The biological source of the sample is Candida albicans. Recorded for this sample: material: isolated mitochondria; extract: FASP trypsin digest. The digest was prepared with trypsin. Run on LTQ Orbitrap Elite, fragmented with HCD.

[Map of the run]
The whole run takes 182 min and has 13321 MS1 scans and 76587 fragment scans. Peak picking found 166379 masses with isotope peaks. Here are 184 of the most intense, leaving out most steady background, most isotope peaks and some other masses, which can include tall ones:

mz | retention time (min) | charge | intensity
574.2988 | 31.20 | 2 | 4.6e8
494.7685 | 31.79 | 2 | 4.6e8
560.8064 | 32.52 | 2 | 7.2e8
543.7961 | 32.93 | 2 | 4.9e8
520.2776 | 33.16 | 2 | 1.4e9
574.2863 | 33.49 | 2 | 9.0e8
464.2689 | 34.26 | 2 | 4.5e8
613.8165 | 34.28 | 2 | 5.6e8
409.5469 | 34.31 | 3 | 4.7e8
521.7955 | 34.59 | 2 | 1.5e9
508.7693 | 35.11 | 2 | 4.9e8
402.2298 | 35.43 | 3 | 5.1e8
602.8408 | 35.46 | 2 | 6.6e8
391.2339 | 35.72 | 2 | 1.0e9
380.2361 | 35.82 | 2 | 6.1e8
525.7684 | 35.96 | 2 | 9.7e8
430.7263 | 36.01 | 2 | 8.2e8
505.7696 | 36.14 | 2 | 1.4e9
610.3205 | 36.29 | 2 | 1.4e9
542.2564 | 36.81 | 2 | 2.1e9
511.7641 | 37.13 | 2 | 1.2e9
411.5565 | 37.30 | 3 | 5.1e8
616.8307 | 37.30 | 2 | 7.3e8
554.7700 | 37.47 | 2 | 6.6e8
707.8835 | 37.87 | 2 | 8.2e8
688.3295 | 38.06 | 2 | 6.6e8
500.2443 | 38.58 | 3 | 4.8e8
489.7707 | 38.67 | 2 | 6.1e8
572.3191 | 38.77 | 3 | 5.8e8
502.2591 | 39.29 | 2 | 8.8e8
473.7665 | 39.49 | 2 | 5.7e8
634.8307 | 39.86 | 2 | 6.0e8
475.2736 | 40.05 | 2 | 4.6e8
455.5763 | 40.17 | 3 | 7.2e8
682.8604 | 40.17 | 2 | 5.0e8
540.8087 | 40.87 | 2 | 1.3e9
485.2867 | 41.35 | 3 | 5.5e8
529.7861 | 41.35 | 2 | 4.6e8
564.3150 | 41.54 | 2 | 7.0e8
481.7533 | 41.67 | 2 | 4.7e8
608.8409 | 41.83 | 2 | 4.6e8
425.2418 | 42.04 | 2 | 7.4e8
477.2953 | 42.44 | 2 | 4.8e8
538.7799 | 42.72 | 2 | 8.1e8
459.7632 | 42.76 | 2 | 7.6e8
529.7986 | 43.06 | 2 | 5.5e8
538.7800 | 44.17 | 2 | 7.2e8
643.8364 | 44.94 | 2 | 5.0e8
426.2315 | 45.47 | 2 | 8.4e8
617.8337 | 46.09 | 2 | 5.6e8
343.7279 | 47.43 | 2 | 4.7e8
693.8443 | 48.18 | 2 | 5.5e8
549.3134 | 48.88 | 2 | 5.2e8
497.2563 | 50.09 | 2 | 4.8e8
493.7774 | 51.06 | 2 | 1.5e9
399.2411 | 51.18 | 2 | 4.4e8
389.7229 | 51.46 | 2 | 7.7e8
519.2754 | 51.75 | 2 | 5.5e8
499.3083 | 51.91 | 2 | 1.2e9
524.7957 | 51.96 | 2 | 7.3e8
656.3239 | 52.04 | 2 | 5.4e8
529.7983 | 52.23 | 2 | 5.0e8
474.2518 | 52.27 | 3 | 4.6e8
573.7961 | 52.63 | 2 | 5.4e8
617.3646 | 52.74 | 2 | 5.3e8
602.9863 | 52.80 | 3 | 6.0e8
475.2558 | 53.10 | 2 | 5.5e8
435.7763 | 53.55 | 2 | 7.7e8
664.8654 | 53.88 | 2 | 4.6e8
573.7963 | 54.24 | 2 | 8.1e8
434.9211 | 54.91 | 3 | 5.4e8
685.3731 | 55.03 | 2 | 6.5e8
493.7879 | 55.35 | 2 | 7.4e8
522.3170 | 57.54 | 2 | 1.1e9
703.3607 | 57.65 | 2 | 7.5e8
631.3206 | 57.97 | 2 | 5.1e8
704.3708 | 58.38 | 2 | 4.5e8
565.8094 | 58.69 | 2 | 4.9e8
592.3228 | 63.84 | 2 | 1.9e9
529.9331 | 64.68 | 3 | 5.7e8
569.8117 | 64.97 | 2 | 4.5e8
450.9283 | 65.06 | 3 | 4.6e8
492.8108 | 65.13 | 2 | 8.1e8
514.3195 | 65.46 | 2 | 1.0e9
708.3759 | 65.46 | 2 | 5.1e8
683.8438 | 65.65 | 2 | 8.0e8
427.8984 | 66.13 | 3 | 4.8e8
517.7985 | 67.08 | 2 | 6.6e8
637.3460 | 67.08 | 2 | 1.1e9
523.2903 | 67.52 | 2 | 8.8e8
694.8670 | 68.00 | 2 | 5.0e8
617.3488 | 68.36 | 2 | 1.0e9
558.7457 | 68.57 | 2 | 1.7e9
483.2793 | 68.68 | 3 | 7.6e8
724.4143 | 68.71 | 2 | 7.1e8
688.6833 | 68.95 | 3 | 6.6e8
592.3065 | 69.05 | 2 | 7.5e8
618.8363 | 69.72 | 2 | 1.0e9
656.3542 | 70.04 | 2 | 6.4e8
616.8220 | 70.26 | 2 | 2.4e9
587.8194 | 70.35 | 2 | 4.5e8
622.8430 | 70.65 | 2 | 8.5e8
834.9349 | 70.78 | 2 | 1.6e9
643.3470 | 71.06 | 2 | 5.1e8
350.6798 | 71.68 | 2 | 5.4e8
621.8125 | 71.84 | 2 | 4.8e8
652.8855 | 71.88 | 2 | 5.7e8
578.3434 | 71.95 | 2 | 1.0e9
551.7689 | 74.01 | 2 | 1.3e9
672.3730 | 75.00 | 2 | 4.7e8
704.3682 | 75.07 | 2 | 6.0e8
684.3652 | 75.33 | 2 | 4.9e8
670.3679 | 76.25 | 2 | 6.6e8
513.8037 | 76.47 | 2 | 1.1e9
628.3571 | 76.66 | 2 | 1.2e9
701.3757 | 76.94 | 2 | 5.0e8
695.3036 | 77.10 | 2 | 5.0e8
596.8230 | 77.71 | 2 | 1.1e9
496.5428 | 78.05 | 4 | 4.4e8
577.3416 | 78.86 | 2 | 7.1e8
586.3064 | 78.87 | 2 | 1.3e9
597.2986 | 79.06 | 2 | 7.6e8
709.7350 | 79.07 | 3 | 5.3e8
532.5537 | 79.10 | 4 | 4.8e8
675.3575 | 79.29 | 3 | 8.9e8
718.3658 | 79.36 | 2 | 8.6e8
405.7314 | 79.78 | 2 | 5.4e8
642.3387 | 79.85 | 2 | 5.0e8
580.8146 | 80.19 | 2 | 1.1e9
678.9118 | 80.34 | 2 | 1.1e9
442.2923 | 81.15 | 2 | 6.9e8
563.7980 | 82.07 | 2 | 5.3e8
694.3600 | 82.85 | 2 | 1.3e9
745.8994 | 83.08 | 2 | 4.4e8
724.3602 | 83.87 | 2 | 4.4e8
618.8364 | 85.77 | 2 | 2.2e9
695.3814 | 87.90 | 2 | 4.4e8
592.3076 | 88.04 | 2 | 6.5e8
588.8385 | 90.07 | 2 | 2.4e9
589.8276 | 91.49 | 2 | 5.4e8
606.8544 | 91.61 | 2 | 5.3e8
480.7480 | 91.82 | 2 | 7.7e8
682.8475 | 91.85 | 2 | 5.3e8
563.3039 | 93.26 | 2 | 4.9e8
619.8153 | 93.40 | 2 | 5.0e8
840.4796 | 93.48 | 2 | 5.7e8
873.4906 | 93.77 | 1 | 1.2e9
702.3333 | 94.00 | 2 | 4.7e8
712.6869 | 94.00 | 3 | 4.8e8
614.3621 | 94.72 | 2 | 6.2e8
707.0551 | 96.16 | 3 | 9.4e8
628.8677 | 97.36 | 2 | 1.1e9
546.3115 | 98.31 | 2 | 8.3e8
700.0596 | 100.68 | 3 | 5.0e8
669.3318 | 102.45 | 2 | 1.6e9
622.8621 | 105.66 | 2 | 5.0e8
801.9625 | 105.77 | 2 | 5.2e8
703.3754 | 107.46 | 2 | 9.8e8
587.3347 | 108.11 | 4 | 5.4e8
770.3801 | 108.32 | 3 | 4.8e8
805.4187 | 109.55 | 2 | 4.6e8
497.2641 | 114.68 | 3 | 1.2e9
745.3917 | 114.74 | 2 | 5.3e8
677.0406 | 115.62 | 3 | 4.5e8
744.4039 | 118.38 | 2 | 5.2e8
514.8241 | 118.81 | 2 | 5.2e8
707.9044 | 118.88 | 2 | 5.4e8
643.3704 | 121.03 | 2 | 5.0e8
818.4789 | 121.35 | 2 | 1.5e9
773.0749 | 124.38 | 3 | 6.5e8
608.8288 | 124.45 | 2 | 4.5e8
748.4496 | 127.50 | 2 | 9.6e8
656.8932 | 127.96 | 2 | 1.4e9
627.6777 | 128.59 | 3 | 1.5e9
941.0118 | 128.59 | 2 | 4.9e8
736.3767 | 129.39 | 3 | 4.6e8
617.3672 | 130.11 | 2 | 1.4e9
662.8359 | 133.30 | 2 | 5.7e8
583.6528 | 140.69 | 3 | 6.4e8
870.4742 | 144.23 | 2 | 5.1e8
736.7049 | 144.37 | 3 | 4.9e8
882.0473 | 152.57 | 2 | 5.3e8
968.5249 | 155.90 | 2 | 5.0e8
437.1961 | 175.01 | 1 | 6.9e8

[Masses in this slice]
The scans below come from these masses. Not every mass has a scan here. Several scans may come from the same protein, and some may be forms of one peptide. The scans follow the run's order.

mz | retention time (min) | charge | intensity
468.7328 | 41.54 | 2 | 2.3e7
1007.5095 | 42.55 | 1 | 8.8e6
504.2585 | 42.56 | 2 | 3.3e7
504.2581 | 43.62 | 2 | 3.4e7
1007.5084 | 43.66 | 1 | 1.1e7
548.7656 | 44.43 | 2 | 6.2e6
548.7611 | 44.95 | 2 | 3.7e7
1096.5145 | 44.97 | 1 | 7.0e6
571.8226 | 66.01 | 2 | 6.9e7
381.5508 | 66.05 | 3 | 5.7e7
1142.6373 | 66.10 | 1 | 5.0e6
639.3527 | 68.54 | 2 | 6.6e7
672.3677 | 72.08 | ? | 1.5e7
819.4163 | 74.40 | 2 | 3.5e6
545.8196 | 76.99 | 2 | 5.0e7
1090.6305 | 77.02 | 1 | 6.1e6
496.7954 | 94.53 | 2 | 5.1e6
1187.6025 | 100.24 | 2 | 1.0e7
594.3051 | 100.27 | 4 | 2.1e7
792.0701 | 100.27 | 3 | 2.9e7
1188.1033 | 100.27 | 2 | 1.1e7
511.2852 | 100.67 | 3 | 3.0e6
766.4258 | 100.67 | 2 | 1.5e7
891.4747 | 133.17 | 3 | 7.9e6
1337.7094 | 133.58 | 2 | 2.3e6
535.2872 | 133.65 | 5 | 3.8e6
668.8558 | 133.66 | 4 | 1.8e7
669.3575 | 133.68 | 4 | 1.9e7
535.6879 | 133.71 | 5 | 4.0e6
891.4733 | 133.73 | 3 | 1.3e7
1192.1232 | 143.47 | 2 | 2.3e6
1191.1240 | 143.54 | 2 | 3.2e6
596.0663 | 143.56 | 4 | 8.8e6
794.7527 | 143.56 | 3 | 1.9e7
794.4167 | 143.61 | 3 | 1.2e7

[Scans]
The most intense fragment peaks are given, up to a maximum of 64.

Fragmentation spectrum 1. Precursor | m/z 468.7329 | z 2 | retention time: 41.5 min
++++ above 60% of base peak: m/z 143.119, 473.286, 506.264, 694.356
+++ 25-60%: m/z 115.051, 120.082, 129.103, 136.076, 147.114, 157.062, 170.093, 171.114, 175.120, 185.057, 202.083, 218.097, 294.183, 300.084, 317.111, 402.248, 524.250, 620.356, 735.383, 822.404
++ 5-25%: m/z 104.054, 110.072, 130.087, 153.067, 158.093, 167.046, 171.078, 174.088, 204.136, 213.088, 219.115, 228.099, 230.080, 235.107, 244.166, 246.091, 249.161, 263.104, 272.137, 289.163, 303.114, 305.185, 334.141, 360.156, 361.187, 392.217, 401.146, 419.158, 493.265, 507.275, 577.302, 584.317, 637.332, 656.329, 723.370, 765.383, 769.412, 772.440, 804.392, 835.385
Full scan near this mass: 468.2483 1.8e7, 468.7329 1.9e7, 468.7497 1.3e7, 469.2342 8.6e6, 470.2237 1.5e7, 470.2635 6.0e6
Fragment ions: y(1) +R (175.120); y(2) +N (289.163); y(3) +L (402.248); y(4) +A (473.286); y(5) +F (620.356); y(6) +D (735.383); b(2) +SN (202.083); b(3) +D (317.111); y(1)-17 (158.093); y(2)-17 (272.137); b(2)-17 (185.057); b(3)-17 (300.084); a(2) (174.088); int. DFA (334.141); imm(F) (120.082)
Sequence: SNDFALNR (0.99)
Probably mixed in: LGSTAPDFK, charge 2, m/z 468.25; its peaks: y(1) (147.114); b(2) (171.114); y(2) (294.183); y(4) (506.264); y(5) (577.302); y(7) (765.383); y(8) (822.404)

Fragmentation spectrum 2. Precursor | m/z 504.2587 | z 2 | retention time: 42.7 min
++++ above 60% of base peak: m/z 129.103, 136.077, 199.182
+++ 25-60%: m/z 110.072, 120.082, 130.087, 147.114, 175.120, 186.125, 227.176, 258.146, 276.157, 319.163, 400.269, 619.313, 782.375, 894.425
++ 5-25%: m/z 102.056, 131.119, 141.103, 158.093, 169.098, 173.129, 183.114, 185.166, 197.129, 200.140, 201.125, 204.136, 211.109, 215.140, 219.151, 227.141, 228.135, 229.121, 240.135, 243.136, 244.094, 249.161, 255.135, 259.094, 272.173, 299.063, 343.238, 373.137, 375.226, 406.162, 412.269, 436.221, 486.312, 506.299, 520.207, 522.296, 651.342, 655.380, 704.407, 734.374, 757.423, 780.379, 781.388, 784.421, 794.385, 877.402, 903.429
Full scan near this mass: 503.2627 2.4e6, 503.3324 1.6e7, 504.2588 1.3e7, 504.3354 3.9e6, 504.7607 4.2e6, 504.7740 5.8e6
Fragment ions: y(1) +K (147.114); y(2) +E (276.157); y(3) +V (375.226); y(4) +F (522.296); y(5) +E (651.342); y(6) +E (780.379); y(7) +N (894.425); b(2) +IN (228.135); y(1)-18 (129.103); y(1)-17 (130.087); y(2)-18 (258.146); y(7)-17 (877.402); b(2)-17 (211.109); a(2) (200.140); int. NEE (373.137); int. EEF (406.162); int. NEEF (520.207); imm(E) (102.056); imm(F) (120.082)
Sequence: INEEFVEK (0.99)

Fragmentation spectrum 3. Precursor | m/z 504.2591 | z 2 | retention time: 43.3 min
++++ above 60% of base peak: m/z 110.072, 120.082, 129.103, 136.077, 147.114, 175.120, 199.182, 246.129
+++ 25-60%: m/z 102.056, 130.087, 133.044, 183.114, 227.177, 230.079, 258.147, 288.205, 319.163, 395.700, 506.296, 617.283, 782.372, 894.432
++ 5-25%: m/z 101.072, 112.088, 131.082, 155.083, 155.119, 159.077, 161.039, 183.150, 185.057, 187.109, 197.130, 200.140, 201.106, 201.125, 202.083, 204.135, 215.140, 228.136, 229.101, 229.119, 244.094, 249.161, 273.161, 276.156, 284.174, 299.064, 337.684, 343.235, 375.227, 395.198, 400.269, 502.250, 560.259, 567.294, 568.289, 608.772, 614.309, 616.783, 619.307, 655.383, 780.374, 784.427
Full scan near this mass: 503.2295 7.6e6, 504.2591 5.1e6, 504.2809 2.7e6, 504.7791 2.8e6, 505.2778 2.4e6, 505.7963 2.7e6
The same precursor as scan 2. Shared peaks include that scan's b(2), y(1), y(2), y(3), y(6) and y(7).
Fragment ions: y(1) +K (147.114); y(2) +E (276.156); y(3) +V (375.227); y(6) +EEF (780.374); y(7) +N (894.432); b(2) +IN (228.136); y(1)-18 (129.103); y(1)-17 (130.087); y(2)-18 (258.147); a(2) (200.140); imm(E) (102.056); imm(F) (120.082)
Sequence: INEEFVEK (0.99)

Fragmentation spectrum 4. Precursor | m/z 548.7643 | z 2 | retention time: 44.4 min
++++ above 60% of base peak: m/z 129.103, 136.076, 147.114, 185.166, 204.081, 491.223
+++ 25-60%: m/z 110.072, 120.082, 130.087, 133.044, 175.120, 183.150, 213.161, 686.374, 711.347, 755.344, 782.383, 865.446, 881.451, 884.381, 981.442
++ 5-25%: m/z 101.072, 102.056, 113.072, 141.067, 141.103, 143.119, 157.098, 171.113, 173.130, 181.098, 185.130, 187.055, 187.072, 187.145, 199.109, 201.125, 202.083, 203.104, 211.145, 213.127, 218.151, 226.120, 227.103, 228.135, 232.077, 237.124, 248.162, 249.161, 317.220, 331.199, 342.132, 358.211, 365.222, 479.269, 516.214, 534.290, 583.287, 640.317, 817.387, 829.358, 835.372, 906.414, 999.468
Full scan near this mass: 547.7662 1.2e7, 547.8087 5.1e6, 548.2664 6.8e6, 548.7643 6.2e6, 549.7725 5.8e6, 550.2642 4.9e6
Fragment ions: y(1) +K (147.114); y(2) +A (218.151); y(3) +F (365.222); y(4) +N (479.269); y(8) (865.446); b(2) +C[+57.0215]A (232.077); y(1)-18 (129.103); y(1)-17 (130.087); y(2)-17 (201.125); a(1) (133.044); a(2) (204.081); imm(E) (102.056); imm(F) (120.082)
Sequence: C[+57.0215]ASGEINFAK (0.90)
Probably mixed in: VIVAGASAYSR, charge 2, m/z 547.31; its peaks: y(1) (175.120); b(2) (213.161); y(5) (583.287); y(7) (711.347); y(8) (782.383); y(9) (881.451)

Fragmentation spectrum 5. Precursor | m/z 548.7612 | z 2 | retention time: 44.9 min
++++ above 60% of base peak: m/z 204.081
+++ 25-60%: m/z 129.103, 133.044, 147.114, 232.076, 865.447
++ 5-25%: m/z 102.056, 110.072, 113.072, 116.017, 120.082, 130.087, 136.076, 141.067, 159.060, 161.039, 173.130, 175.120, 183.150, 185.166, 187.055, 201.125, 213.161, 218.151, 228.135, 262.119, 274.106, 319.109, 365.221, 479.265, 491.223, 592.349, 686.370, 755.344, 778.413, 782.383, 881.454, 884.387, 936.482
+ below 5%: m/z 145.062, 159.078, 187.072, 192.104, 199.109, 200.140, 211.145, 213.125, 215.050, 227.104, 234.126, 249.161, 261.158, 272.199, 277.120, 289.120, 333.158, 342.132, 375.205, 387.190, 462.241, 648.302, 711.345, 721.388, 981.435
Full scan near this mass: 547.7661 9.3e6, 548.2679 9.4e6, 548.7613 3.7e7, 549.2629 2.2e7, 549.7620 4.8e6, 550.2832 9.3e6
The same precursor as scan 4. Shared peaks include that scan's b(2), y(1), y(2), y(3), y(4) and y(8).
Fragment ions: y(1) +K (147.114); y(2) +A (218.151); y(3) +F (365.221); y(4) +N (479.265); y(5) +I (592.349); y(6) +E (721.388); y(7) +G (778.413); y(8) +S (865.447); y(9) +A (936.482); b(2) +C[+57.0215]A (232.076); b(3) +S (319.109); y(1)-18 (129.103); y(1)-17 (130.087); y(2)-18 (200.140); y(2)-17 (201.125); y(4)-17 (462.241); a(1) (133.044); a(2) (204.081); int. AS-18 (141.067); int. SG (145.062); int. AS (159.078); int. GE (187.072); int. IN (228.135); int. NF-28 (234.126); int. NF (262.119); int. SGE (274.106); int. NFA (333.158); int. INF (375.205); int. SGEI (387.190); imm(E) (102.056); imm(F) (120.082)
Sequence: C[+57.0215]ASGEINFAK (0.99)

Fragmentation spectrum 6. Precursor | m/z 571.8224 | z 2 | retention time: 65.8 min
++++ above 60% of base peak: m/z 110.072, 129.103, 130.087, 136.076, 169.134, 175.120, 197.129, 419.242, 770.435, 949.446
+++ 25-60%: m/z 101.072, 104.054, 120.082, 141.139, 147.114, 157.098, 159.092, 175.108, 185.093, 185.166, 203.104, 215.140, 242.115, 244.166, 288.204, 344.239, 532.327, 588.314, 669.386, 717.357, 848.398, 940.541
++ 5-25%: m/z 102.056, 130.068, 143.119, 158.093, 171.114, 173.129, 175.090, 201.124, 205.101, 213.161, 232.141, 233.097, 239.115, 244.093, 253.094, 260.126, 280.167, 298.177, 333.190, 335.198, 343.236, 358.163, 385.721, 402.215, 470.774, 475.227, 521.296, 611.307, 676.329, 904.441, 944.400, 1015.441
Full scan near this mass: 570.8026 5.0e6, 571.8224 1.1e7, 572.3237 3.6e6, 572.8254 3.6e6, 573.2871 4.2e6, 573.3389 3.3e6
Fragment ions: y(1) +R (175.120); y(3) +PF (419.242); y(4) +L (532.327); y(5) +H (669.386); y(5)^2 (335.198); y(6) +T (770.435); y(6)^2 (385.721); y(8) +GL (940.541); y(8)^2 (470.774); y(9)^2 +T (521.296); b(2) +TT (203.104); b(3) +G (260.126); y(1)-17 (158.093); y(3)-17 (402.215); b(2)-18 (185.093); b(3)-18 (242.115); a(2) (175.108); imm(H) (110.072); imm(F) (120.082)
Sequence: TTGLTHLPFR (0.99)

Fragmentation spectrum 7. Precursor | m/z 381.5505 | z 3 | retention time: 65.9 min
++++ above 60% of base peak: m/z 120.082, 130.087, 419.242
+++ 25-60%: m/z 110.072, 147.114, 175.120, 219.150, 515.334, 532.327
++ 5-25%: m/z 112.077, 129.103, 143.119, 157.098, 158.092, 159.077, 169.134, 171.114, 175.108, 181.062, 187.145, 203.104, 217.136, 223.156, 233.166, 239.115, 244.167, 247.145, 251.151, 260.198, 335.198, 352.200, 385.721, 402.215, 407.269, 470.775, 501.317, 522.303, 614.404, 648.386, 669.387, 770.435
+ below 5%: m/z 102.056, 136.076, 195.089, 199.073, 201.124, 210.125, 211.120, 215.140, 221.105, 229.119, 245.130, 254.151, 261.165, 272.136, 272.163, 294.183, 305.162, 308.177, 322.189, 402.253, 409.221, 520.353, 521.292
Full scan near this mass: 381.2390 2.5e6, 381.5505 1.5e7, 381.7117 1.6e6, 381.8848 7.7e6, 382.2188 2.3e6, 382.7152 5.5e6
Same neutral mass as scan 6, at another charge and at about the same time. The peaks in common include scan 6's y(1), y(3), y(4), y(5), y(5)^2, y(6), y(6)^2 and y(8)^2.
Fragment ions: y(1) +R (175.120); y(2) +F (322.189); y(3) +P (419.242); y(3)^2 (210.125); y(4) +L (532.327); y(5) +H (669.387); y(5)^2 (335.198); y(6) +T (770.435); y(6)^2 (385.721); y(8)^2 +GL (470.775); b(2) +TT (203.104); y(1)-17 (158.092); y(2)-17 (305.162); y(3)-17 (402.215); a(2) (175.108); int. GL-28 (143.119); int. TG (159.077); int. GL (171.114); int. LT-28 (187.145); int. TH-28 (211.120); int. LT (215.140); int. PF-28 (217.136); int. TH-18 (221.105); int. HL-28 (223.156); int. TH (239.115); int. PF (245.130); int. HL (251.151); int. TGL-18 (254.151); int. TGL (272.163); int. LTH (352.200); int. GLTH (409.221); imm(H) (110.072); imm(F) (120.082)
Sequence: TTGLTHLPFR (0.99)

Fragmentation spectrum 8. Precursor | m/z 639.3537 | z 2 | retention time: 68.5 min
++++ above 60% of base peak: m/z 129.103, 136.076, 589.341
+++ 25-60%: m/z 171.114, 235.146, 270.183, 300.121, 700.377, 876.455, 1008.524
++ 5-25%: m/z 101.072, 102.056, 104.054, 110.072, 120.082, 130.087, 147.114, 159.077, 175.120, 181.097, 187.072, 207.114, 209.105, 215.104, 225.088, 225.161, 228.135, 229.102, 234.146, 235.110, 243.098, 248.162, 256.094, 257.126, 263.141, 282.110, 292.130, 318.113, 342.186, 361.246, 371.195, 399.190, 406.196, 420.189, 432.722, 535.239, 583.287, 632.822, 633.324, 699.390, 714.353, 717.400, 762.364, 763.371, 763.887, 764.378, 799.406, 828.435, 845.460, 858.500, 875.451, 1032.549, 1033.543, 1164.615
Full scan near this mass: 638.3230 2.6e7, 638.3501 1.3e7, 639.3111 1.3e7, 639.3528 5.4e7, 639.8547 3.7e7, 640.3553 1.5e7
Fragment ions: y(1) +K (147.114); y(2) +T (248.162); y(3) +L (361.246); y(5) +PM (589.341); y(6) +Q (717.400); y(7) +Q (845.460); y(8) +Y (1008.524); y(10) +GV (1164.615); b(2) +LG (171.114); b(3) +V (270.183); y(1)-18 (129.103); y(1)-17 (130.087); y(6)-18 (699.390); y(6)-17 (700.377); y(7)-17 (828.435); int. PM (229.102); int. VY-28 (235.146); int. QQ (257.126); int. VY (263.141); int. YQ (292.130); int. PML (342.186); int. YQQ (420.189); imm(Q) (101.072); imm(M) (104.054); imm(Y) (136.076)
Sequence: LGVYQQPMLTK (0.99)

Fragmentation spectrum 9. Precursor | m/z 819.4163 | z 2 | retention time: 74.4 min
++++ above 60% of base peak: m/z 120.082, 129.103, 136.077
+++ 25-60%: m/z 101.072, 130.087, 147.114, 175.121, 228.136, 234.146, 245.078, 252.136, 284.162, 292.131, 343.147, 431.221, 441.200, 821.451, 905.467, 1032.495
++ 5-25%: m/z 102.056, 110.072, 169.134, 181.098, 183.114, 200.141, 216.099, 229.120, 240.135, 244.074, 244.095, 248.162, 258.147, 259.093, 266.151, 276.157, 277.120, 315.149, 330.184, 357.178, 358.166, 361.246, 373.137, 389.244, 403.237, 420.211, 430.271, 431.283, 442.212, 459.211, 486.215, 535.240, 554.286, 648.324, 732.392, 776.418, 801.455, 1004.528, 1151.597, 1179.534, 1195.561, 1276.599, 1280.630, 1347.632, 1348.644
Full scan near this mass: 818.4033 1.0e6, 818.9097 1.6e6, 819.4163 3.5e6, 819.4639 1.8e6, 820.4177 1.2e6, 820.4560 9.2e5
Fragment ions: y(1) +K (147.114); y(2) +S (234.146); y(4) +GE (420.211); y(5) +D (535.240); y(6) +L (648.324); y(7) +K (776.418); y(8) +E (905.467); y(9) +V (1004.528); y(10) +F (1151.597); y(11) +E (1280.630); b(2) +IN (228.136); b(3) +E (357.178); b(4) +E (486.215); y(1)-18 (129.103); y(1)-17 (130.087); a(2) (200.141); int. NEE (373.137); imm(E) (102.056); imm(F) (120.082)
Sequence: INEEFVEKLDGESK at M+1 (0.99)

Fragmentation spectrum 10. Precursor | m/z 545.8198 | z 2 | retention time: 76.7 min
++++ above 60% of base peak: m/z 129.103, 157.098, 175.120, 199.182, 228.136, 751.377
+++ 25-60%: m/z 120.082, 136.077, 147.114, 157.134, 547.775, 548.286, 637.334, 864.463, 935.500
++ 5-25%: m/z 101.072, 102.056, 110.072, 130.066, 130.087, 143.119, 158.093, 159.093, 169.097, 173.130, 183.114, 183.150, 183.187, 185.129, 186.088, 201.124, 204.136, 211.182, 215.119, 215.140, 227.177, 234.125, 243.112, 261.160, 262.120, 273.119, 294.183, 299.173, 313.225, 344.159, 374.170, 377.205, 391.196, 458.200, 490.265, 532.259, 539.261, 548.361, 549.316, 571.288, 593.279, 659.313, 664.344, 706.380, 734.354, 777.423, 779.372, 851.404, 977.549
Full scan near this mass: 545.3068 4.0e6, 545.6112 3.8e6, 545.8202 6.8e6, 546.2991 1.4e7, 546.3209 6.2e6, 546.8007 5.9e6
Fragment ions: y(1) +K (147.114); y(2) +F (294.183); y(7) (777.423); y(8) +S (864.463); y(9) +L (977.549); b(2) +IL (227.177); y(1)-18 (129.103); y(1)-17 (130.087); a(2) (199.182); int. SAN (273.119); int. ANI (299.173); int. SANA (344.159); imm(F) (120.082)
Sequence: ILSANANIFK (0.99)
Probably mixed in: GVAINFVTDR, charge 2, m/z 546.30; its peaks: b(2) (157.098); y(1) (175.120); b(3) (228.136); y(3) (391.196); y(4) (490.265); y(5) (637.334); y(6) (751.377); y(8) (935.500)

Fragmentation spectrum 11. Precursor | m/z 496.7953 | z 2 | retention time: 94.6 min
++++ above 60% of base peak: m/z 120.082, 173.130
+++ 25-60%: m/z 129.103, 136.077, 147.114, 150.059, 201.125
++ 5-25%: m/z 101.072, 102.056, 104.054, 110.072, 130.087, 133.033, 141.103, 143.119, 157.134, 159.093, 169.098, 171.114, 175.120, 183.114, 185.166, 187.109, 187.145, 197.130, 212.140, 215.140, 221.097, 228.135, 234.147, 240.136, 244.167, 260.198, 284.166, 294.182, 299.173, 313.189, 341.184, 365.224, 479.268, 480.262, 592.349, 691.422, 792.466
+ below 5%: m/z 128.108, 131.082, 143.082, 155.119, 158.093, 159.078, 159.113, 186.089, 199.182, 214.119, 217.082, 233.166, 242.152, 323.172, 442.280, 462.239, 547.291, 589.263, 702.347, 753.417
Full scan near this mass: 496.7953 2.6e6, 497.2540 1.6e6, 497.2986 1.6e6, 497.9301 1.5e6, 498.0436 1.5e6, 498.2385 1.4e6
Fragment ions: y(1) +K (147.114); y(2) +F (294.182); y(3) +A (365.224); y(4) +N (479.268); y(4)^2 (240.136); y(5) +L (592.349); y(6) +V (691.422); y(7) +T (792.466); b(2) +SL (201.125); y(1)-18 (129.103); y(1)-17 (130.087); y(4)-17 (462.239); b(2)-18 (183.114); b(3)-18 (284.166); a(2) (173.130); int. NA-28 (158.093); int. NA (186.089); int. LT-28 (187.145); int. LT-18 (197.130); int. LT (215.140); int. LN (228.135); int. LNA (299.173); imm(F) (120.082)
Sequence: SLTVLNAFK (0.99)

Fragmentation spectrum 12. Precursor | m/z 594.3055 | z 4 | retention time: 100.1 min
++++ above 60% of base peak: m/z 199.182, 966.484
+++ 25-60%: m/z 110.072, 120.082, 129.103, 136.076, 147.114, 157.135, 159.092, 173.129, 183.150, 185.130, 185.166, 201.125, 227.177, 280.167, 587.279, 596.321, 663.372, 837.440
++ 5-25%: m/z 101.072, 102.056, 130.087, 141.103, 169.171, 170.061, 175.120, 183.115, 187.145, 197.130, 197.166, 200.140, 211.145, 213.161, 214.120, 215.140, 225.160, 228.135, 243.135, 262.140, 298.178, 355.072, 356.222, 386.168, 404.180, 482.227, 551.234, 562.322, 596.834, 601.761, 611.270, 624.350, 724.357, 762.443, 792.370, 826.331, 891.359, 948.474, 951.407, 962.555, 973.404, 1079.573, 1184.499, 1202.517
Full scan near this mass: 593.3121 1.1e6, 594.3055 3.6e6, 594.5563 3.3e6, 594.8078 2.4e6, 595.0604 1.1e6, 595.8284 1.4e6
Fragment ions: y(1) +K (147.114); y(5) (562.322); y(6) +T (663.372); y(7) +V (762.443); y(9) +SL (962.555); b(6) (826.331); b(7) +F (973.404); b(8)^2 +Q (551.234); b(9) +T (1202.517); b(9)^2 (601.761); y(1)-18 (129.103); y(1)-17 (130.087); b(9)-18 (1184.499); int. PIS-18 (280.167); int. PIS (298.178); int. TSNT (404.180); imm(Q) (101.072); imm(E) (102.056); imm(H) (110.072); imm(F) (120.082); imm(Y) (136.076)
Sequence: YQHHEMFQTPISLVTSNTIK (0.90)

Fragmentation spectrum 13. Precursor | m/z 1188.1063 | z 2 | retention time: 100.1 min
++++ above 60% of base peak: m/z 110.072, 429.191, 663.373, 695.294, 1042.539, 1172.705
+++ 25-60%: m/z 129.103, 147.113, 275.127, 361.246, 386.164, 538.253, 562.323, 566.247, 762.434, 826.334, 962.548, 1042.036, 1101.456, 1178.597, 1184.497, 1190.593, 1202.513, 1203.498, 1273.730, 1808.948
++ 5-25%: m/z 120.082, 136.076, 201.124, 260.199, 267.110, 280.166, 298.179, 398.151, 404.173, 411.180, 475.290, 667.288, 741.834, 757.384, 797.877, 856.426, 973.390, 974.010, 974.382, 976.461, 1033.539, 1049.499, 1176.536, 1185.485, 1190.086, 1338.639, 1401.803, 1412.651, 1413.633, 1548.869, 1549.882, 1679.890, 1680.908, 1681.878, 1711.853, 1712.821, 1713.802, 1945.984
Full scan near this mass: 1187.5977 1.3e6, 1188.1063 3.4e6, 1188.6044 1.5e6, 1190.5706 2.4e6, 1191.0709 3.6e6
Fragment ions: y(1) +K (147.113); y(2) +I (260.199); y(3) +T (361.246); y(4) +N (475.290); y(5) +S (562.323); y(6) +T (663.373); y(7) +V (762.434); y(9) +SL (962.548); y(11) +PI (1172.705); y(12) +T (1273.730); y(13) +Q (1401.803); y(14) +F (1548.869); y(15) +M (1679.890); y(16) +E (1808.948); y(17) +H (1945.984); y(18)^2 +H (1042.036); b(3) +YQH (429.191); b(4) +H (566.247); b(5) +E (695.294); b(6) +M (826.334); b(7) +F (973.390); b(8) +Q (1101.456); b(9) +T (1202.513); b(11) +PI (1412.651); b(14) +SLV (1711.853); b(14)^2 (856.426); y(1)-18 (129.103); y(18)-17^2 (1033.539); b(3)-18 (411.180); b(9)-18 (1184.497); b(9)-17 (1185.485); b(12)-17^2 (741.834); b(13)-18^2 (797.877); b(18)-17^2 (1049.499); a(4) (538.253); precursor-18^2 (1178.597); int. IS (201.124); int. HE (267.110); int. HH (275.127); int. PIS-18 (280.166); int. PIS (298.179); int. HEM (398.151); imm(H) (110.072); imm(F) (120.082); imm(Y) (136.076); y(18)^2 13C (1042.539); y(14) 13C (1549.882)
Sequence: YQHHEMFQTPISLVTSNTIK at M+1 (0.99)

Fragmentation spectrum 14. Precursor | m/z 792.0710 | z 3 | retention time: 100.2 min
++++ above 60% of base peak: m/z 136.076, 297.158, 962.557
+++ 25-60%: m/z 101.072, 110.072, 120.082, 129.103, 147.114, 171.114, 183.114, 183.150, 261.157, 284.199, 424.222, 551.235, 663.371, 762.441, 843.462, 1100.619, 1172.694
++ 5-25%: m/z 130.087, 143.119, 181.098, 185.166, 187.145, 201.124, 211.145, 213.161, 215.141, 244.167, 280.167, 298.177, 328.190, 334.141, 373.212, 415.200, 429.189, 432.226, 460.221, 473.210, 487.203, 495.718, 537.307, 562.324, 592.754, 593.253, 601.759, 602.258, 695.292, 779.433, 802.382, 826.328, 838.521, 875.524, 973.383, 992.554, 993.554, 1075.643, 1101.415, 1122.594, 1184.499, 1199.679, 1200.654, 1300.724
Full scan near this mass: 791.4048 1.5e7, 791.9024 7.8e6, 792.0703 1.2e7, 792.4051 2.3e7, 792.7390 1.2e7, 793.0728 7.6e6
The same neutral mass as scan 12, at another charge and at about the same time. Recurring here: scan 12's b(6), b(8)^2, b(9)^2, y(1), y(5), y(6), y(7) and y(9).
Fragment ions: y(1) +K (147.114); y(5) (562.324); y(6) +T (663.371); y(7) +V (762.441); y(8) +L (875.524); y(9) +S (962.557); y(10) +I (1075.643); y(11) +P (1172.694); b(3) +YQH (429.189); b(5) +HE (695.292); b(6) +M (826.328); b(7)^2 +F (487.203); b(8)^2 +Q (551.235); b(9)^2 +T (601.759); y(1)-18 (129.103); y(1)-17 (130.087); y(7)-17^2 (373.212); b(9)-18 (1184.499); b(9)-18^2 (592.754); b(9)-17^2 (593.253); int. IS-18 (183.114); int. PI-28 (183.150); int. LV-28 (185.166); int. TI-28 (187.145); int. IS (201.124); int. PI (211.145); int. LV (213.161); int. TI (215.141); int. PIS-18 (280.167); int. PIS (298.177); imm(Q) (101.072); imm(H) (110.072); imm(F) (120.082); imm(Y) (136.076); b(9)^2 13C (602.258)
Sequence: YQHHEMFQTPISLVTSNTIK (0.99)

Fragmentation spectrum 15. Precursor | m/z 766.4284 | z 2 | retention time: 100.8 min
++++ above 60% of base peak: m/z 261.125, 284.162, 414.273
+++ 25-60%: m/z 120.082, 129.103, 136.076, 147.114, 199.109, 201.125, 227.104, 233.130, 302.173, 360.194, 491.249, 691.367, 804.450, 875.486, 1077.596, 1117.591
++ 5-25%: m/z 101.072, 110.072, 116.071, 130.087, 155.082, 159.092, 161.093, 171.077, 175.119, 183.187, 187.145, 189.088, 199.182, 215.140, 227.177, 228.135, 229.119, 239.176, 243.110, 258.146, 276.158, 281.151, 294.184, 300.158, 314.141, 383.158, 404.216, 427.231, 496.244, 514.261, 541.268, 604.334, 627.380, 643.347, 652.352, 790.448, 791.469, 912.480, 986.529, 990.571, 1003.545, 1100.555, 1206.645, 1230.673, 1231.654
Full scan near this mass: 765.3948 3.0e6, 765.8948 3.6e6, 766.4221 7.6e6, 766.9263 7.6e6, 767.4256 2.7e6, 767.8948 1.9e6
Fragment ions: y(1) +K (147.114); y(2) +E (276.158); y(3) +Q (404.216); y(4) +S (491.249); y(5) +L (604.334); y(6) +S (691.367); y(7) +I (804.450); y(8) +A (875.486); y(9) +Q (1003.545); y(10) +N (1117.591); y(11) +I (1230.673); b(2) +ST (189.088); b(3) +L (302.173); y(1)-18 (129.103); y(1)-17 (130.087); y(2)-18 (258.146); y(9)-17 (986.529); y(10)-17 (1100.555); b(2)-18 (171.077); b(3)-18 (284.162); a(2) (161.093); int. INQA (427.231); imm(Q) (101.072)
Sequence: STLINQAISLSQEK (0.90)

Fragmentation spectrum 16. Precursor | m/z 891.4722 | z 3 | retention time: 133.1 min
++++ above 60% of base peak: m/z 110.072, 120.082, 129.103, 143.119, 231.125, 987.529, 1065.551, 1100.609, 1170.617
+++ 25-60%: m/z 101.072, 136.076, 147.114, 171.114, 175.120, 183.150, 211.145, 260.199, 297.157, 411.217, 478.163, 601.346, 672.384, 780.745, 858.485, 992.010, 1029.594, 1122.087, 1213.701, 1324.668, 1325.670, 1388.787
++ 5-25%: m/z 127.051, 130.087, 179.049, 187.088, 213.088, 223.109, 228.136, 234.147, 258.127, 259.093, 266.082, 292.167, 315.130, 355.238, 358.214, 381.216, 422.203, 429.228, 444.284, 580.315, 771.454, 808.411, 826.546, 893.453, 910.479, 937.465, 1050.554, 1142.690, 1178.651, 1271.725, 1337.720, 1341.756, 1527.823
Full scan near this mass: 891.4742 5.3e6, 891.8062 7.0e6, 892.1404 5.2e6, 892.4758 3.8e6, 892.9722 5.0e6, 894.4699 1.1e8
Fragment ions: y(1) +K (147.114); y(2) +L (260.199); y(11) (1337.720); b(2) +YK (292.167); b(3) +H (429.228); y(1)-18 (129.103); y(1)-17 (130.087); y(18)-17^2 (1065.551); b(3)-18 (411.217); imm(Q) (101.072); imm(H) (110.072); imm(F) (120.082); imm(Y) (136.076)
Sequence: YKHPDFTPIHVNEFEIGQFLLK (0.60) / none of these (0.40)

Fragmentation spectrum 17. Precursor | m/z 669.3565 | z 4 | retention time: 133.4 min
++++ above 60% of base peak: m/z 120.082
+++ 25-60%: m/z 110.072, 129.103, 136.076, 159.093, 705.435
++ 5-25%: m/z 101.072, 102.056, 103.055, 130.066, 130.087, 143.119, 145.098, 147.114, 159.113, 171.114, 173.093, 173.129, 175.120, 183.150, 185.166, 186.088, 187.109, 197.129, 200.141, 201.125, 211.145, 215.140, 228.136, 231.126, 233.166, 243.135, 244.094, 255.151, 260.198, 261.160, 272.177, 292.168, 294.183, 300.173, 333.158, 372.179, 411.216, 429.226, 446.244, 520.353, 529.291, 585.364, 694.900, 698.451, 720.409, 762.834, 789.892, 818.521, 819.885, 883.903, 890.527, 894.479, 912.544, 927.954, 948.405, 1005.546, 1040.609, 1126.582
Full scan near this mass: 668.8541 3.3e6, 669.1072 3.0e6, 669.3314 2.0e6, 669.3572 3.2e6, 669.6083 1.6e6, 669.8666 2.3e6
Fragment ions: y(1) +K (147.114); y(2) +L (260.198); y(4) +FL (520.353); y(6) +GQ (705.435); y(7) +I (818.521); b(2) +YK (292.168); b(3) +H (429.226); b(13)^2 (789.892); b(15)^2 +FE (927.954); y(1)-18 (129.103); y(1)-17 (130.087); b(3)-18 (411.216); int. GQF (333.158); int. IGQF (446.244); imm(Q) (101.072); imm(E) (102.056); imm(H) (110.072); imm(F) (120.082); imm(Y) (136.076)
Sequence: YKHPDFTPIHVNEFEIGQFLLK at M+2 (0.90)

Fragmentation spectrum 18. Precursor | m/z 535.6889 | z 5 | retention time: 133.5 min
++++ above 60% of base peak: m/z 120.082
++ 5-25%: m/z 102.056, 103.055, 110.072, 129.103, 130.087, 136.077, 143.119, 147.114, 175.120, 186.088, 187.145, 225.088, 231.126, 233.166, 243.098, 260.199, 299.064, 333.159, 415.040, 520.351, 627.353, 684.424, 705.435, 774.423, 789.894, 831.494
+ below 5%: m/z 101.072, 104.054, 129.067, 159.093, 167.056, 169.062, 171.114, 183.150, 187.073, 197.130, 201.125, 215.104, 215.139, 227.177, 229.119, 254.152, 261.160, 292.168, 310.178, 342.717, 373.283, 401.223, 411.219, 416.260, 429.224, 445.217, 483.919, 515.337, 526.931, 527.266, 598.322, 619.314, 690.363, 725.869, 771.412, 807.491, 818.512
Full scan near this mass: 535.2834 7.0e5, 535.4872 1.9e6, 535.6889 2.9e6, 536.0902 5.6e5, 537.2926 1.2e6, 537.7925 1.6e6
Fragment ions: y(1) +K (147.114); y(2) +L (260.199); y(3) +L (373.283); y(3)^2 (187.145); y(4) +F (520.351); y(6) +GQ (705.435); y(7) +I (818.512); b(2) +YK (292.168); b(3) +H (429.224); b(7)^2 (445.217); b(12)^3 (483.919); b(13)^2 +E (789.894); b(13)^3 (526.931); y(1)-18 (129.103); y(1)-17 (130.087); b(3)-18 (411.219); int. IG-28 (143.119); int. IG (171.114); int. GQ (186.088); int. LL (227.177); int. FL-28 (233.166); int. FL (261.160); int. GQF (333.159); int. PIHVNE (690.363); imm(Q) (101.072); imm(E) (102.056); imm(H) (110.072); imm(F) (120.082); imm(Y) (136.077); b(13)^3 13C (527.266)
Sequence: YKHPDFTPIHVNEFEIGQFLLK at M+2 (0.98)

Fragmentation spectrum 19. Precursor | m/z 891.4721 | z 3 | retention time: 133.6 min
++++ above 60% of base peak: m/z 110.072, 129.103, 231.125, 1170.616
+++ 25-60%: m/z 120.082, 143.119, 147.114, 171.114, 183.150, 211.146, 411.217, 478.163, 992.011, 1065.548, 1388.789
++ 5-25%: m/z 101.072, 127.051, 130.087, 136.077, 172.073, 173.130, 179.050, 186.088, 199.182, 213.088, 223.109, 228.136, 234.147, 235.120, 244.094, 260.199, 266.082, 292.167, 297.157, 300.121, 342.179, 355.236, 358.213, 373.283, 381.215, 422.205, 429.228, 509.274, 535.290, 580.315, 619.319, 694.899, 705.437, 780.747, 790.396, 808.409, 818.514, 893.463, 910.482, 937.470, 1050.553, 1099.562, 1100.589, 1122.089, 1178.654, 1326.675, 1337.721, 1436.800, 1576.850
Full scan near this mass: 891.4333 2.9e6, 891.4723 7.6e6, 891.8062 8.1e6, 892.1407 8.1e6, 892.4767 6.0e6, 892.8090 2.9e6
Fragment ions: y(1) +K (147.114); y(2) +L (260.199); y(3) +L (373.283); y(6) +GQF (705.437); y(7) +I (818.514); y(11) (1337.721); y(12) +V (1436.800); b(2) +YK (292.167); b(3) +H (429.228); b(9) (1099.562); y(1)-18 (129.103); y(1)-17 (130.087); y(18)-17^2 (1065.548); b(3)-18 (411.217); imm(Q) (101.072); imm(H) (110.072); imm(F) (120.082); imm(Y) (136.077)
Sequence: YKHPDFTPIHVNEFEIGQFLLK (0.90)

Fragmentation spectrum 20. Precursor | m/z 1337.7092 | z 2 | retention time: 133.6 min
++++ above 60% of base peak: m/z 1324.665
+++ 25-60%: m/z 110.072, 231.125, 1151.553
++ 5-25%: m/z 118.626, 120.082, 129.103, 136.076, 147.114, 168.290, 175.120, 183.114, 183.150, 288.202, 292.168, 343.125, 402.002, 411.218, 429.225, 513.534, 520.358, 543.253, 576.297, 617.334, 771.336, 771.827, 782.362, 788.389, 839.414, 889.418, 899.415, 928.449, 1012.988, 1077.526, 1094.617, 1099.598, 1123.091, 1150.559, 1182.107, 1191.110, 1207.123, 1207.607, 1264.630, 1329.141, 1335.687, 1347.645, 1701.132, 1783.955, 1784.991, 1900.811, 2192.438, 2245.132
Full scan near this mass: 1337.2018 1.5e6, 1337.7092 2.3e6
Fragment ions: y(1) +K (147.114); y(4) +FLL (520.358); y(9) (1094.617); y(15) (1783.955); y(20)^2 (1191.110); b(2) +YK (292.168); b(3) +H (429.225); b(7) (889.418); b(11) (1335.687); b(17)^2 (1012.988); b(19)^2 +QF (1150.559); b(20)^2 +L (1207.123); y(1)-18 (129.103); y(20)-18^2 (1182.107); b(3)-18 (411.218); b(6)-17 (771.336); imm(H) (110.072); imm(F) (120.082); imm(Y) (136.076)
Sequence: YKHPDFTPIHVNEFEIGQFLLK at M+2 (0.85) / none of these (0.15)

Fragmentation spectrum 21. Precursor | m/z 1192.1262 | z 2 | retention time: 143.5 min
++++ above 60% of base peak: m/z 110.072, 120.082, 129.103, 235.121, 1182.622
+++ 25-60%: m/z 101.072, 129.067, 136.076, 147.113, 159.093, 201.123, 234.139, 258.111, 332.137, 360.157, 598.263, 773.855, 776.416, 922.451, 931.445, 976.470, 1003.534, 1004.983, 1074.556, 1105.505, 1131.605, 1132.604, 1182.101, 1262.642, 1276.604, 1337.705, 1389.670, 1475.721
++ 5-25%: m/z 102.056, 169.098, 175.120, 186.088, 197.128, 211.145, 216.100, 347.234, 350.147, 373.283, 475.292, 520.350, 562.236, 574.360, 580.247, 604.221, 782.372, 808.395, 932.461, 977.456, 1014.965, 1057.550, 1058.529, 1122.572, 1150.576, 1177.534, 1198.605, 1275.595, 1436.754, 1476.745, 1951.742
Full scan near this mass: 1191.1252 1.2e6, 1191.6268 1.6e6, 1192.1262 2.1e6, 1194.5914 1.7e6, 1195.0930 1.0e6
Fragment ions: y(1) +K (147.113); y(3) +LL (373.283); y(4) +F (520.350); y(11) (1337.705); y(12) +V (1436.754); y(19)^2 (1122.572); b(2) +HP (235.121); b(3) +D (350.147); b(5) +FT (598.263); b(7) +PI (808.395); b(13)^2 (782.372); b(16)^2 +IGQ (931.445); b(17)^2 +F (1004.983); y(1)-18 (129.103); b(3)-18 (332.137); b(5)-18 (580.247); b(13)-17^2 (773.855); b(16)-18^2 (922.451); precursor-18^2 (1182.101); precursor-17^2 (1182.622); int. GQ (186.088); int. PI (211.145); int. PDF (360.157); imm(Q) (101.072); imm(E) (102.056); imm(H) (110.072); imm(F) (120.082)
Sequence: HPDFTPIHVNEFEIGQFLLK at M+2 (0.99)

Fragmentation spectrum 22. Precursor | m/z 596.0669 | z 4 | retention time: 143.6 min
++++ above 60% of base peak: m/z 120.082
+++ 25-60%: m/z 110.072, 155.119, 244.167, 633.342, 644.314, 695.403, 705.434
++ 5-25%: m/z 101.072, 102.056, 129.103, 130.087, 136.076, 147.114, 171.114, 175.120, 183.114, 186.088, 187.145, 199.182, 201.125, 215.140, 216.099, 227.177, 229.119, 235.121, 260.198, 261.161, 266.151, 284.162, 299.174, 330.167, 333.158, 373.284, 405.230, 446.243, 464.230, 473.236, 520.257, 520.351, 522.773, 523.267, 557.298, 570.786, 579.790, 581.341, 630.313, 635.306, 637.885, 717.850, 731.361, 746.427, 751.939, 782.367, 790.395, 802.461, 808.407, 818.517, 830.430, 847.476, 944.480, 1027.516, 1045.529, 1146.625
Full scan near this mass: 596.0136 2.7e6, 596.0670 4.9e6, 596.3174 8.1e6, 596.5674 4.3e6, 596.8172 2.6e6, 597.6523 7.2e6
Compared with scan 19, the neutral mass is about 291.16 Da lighter. Shared peaks include that scan's y(1), y(2), y(3), y(6) and y(7). Moved by the same mass: scan 19's b(9) to 808.407 (b(7) here).
Fragment ions: y(1) +K (147.114); y(2) +L (260.198); y(3) +L (373.284); y(3)^2 (187.145); y(4) +F (520.351); y(6) +GQ (705.434); y(7) +I (818.517); b(2) +HP (235.121); b(7) (808.407); b(8)^2 +H (473.236); b(9)^2 +V (522.773); b(10)^2 +N (579.790); b(11)^2 +E (644.314); b(12)^2 +F (717.850); b(13)^2 +E (782.367); y(1)-18 (129.103); y(1)-17 (130.087); b(7)-18 (790.395); b(8)-18^2 (464.230); b(10)-18^2 (570.786); b(11)-18^2 (635.306); int. IG (171.114); int. GQ (186.088); int. LL-28 (199.182); int. LL (227.177); int. FL (261.161); int. IGQ (299.174); int. GQF (333.158); int. IGQF (446.243); imm(Q) (101.072); imm(E) (102.056); imm(H) (110.072); imm(F) (120.082)
Sequence: HPDFTPIHVNEFEIGQFLLK (0.99)

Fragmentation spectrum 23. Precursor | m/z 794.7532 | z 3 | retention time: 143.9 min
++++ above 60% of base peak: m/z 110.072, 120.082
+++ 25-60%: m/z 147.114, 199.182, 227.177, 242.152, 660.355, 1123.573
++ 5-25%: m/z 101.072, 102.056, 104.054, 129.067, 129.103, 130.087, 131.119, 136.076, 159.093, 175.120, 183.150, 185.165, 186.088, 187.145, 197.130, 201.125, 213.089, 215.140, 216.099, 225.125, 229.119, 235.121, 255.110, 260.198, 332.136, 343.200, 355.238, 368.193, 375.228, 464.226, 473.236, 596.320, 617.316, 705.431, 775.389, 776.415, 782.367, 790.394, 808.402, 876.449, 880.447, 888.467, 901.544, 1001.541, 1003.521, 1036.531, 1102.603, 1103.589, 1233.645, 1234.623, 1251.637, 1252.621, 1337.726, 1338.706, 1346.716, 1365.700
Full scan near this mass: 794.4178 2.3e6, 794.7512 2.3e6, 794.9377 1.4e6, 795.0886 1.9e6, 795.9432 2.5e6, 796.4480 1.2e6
Fragment ions: y(1) +K (147.114); y(2) +L (260.198); y(3)^2 +L (187.145); y(6) +GQF (705.431); y(11) (1337.726); b(2) +HP (235.121); b(7) (808.402); b(8)^2 +H (473.236); b(13)^2 (782.367); y(1)-18 (129.103); y(1)-17 (130.087); y(11)-18^2 (660.355); b(3)-18 (332.136); b(7)-18 (790.394); b(8)-18^2 (464.226); imm(Q) (101.072); imm(E) (102.056); imm(H) (110.072); imm(F) (120.082)
Sequence: HPDFTPIHVNEFEIGQFLLK at M+1 (0.90)

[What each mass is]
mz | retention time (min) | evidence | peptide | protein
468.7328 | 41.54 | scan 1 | SNDFALNR | Small ribosomal subunit protein mS29 (A0A1D8PPW1)
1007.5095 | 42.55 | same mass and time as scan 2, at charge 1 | INEEFVEK | Small ribosomal subunit protein mS29 (A0A1D8PPW1)
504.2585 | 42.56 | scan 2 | INEEFVEK | Small ribosomal subunit protein mS29 (A0A1D8PPW1)
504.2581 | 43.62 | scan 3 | INEEFVEK | Small ribosomal subunit protein mS29 (A0A1D8PPW1)
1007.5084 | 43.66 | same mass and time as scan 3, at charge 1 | INEEFVEK | Small ribosomal subunit protein mS29 (A0A1D8PPW1)
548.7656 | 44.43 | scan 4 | C[+57.0215]ASGEINFAK | Small ribosomal subunit protein mS29 (A0A1D8PPW1)
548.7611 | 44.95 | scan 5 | C[+57.0215]ASGEINFAK | Small ribosomal subunit protein mS29 (A0A1D8PPW1)
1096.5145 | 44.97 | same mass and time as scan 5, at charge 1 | C[+57.0215]ASGEINFAK | Small ribosomal subunit protein mS29 (A0A1D8PPW1)
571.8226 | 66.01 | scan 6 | TTGLTHLPFR | Small ribosomal subunit protein mS29 (A0A1D8PPW1)
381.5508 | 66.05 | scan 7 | TTGLTHLPFR | Small ribosomal subunit protein mS29 (A0A1D8PPW1)
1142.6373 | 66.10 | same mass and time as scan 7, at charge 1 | TTGLTHLPFR | Small ribosomal subunit protein mS29 (A0A1D8PPW1)
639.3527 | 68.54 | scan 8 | LGVYQQPMLTK | Small ribosomal subunit protein mS29 (A0A1D8PPW1)
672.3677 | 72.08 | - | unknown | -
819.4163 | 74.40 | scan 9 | INEEFVEKLDGESK at M+1 | Small ribosomal subunit protein mS29 (A0A1D8PPW1)
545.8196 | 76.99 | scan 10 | ILSANANIFK | Small ribosomal subunit protein mS29 (A0A1D8PPW1)
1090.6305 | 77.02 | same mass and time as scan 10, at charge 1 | ILSANANIFK | Small ribosomal subunit protein mS29 (A0A1D8PPW1)
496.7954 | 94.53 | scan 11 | SLTVLNAFK | Small ribosomal subunit protein mS29 (A0A1D8PPW1)
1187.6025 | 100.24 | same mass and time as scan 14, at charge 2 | YQHHEMFQTPISLVTSNTIK | Small ribosomal subunit protein mS29 (A0A1D8PPW1)
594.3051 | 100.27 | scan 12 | YQHHEMFQTPISLVTSNTIK | Small ribosomal subunit protein mS29 (A0A1D8PPW1)
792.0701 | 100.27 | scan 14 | YQHHEMFQTPISLVTSNTIK | Small ribosomal subunit protein mS29 (A0A1D8PPW1)
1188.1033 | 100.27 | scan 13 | YQHHEMFQTPISLVTSNTIK at M+1 | Small ribosomal subunit protein mS29 (A0A1D8PPW1)
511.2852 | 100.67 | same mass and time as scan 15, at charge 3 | STLINQAISLSQEK | Small ribosomal subunit protein mS29 (A0A1D8PPW1)
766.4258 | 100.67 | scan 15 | STLINQAISLSQEK | Small ribosomal subunit protein mS29 (A0A1D8PPW1)
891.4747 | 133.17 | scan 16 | YKHPDFTPIHVNEFEIGQFLLK (uncertain) | Small ribosomal subunit protein mS29 (A0A1D8PPW1), if the peptide is right
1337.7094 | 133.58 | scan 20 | YKHPDFTPIHVNEFEIGQFLLK at M+2 | Small ribosomal subunit protein mS29 (A0A1D8PPW1)
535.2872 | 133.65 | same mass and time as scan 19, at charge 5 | YKHPDFTPIHVNEFEIGQFLLK | Small ribosomal subunit protein mS29 (A0A1D8PPW1)
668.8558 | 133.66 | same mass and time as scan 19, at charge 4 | YKHPDFTPIHVNEFEIGQFLLK | Small ribosomal subunit protein mS29 (A0A1D8PPW1)
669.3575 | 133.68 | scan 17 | YKHPDFTPIHVNEFEIGQFLLK at M+2 | Small ribosomal subunit protein mS29 (A0A1D8PPW1)
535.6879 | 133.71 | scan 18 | YKHPDFTPIHVNEFEIGQFLLK at M+2 | Small ribosomal subunit protein mS29 (A0A1D8PPW1)
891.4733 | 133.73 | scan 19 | YKHPDFTPIHVNEFEIGQFLLK | Small ribosomal subunit protein mS29 (A0A1D8PPW1)
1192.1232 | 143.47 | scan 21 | HPDFTPIHVNEFEIGQFLLK at M+2 | Small ribosomal subunit protein mS29 (A0A1D8PPW1)
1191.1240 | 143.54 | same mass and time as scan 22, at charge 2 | HPDFTPIHVNEFEIGQFLLK | Small ribosomal subunit protein mS29 (A0A1D8PPW1)
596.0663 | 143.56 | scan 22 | HPDFTPIHVNEFEIGQFLLK | Small ribosomal subunit protein mS29 (A0A1D8PPW1)
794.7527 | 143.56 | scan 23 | HPDFTPIHVNEFEIGQFLLK at M+1 | Small ribosomal subunit protein mS29 (A0A1D8PPW1)
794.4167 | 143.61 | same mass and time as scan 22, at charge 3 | HPDFTPIHVNEFEIGQFLLK | Small ribosomal subunit protein mS29 (A0A1D8PPW1)

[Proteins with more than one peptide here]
- Scans 1, 2, 3, 4, 5, 6, 7, 8, 9, 10, 11, 12, 13, 14, 15, 17, 18, 19, 20, 21, 22 and 23: 12 peptides of Small ribosomal subunit protein mS29 (CAALFM_C602370CA, A0A1D8PPW1). These scans cover residues 70-79, 119-127, 129-162, 177-190, 219-229, 235-244, 323-354 and 362-369 of its 483 residues. Scan 16 may belong here too.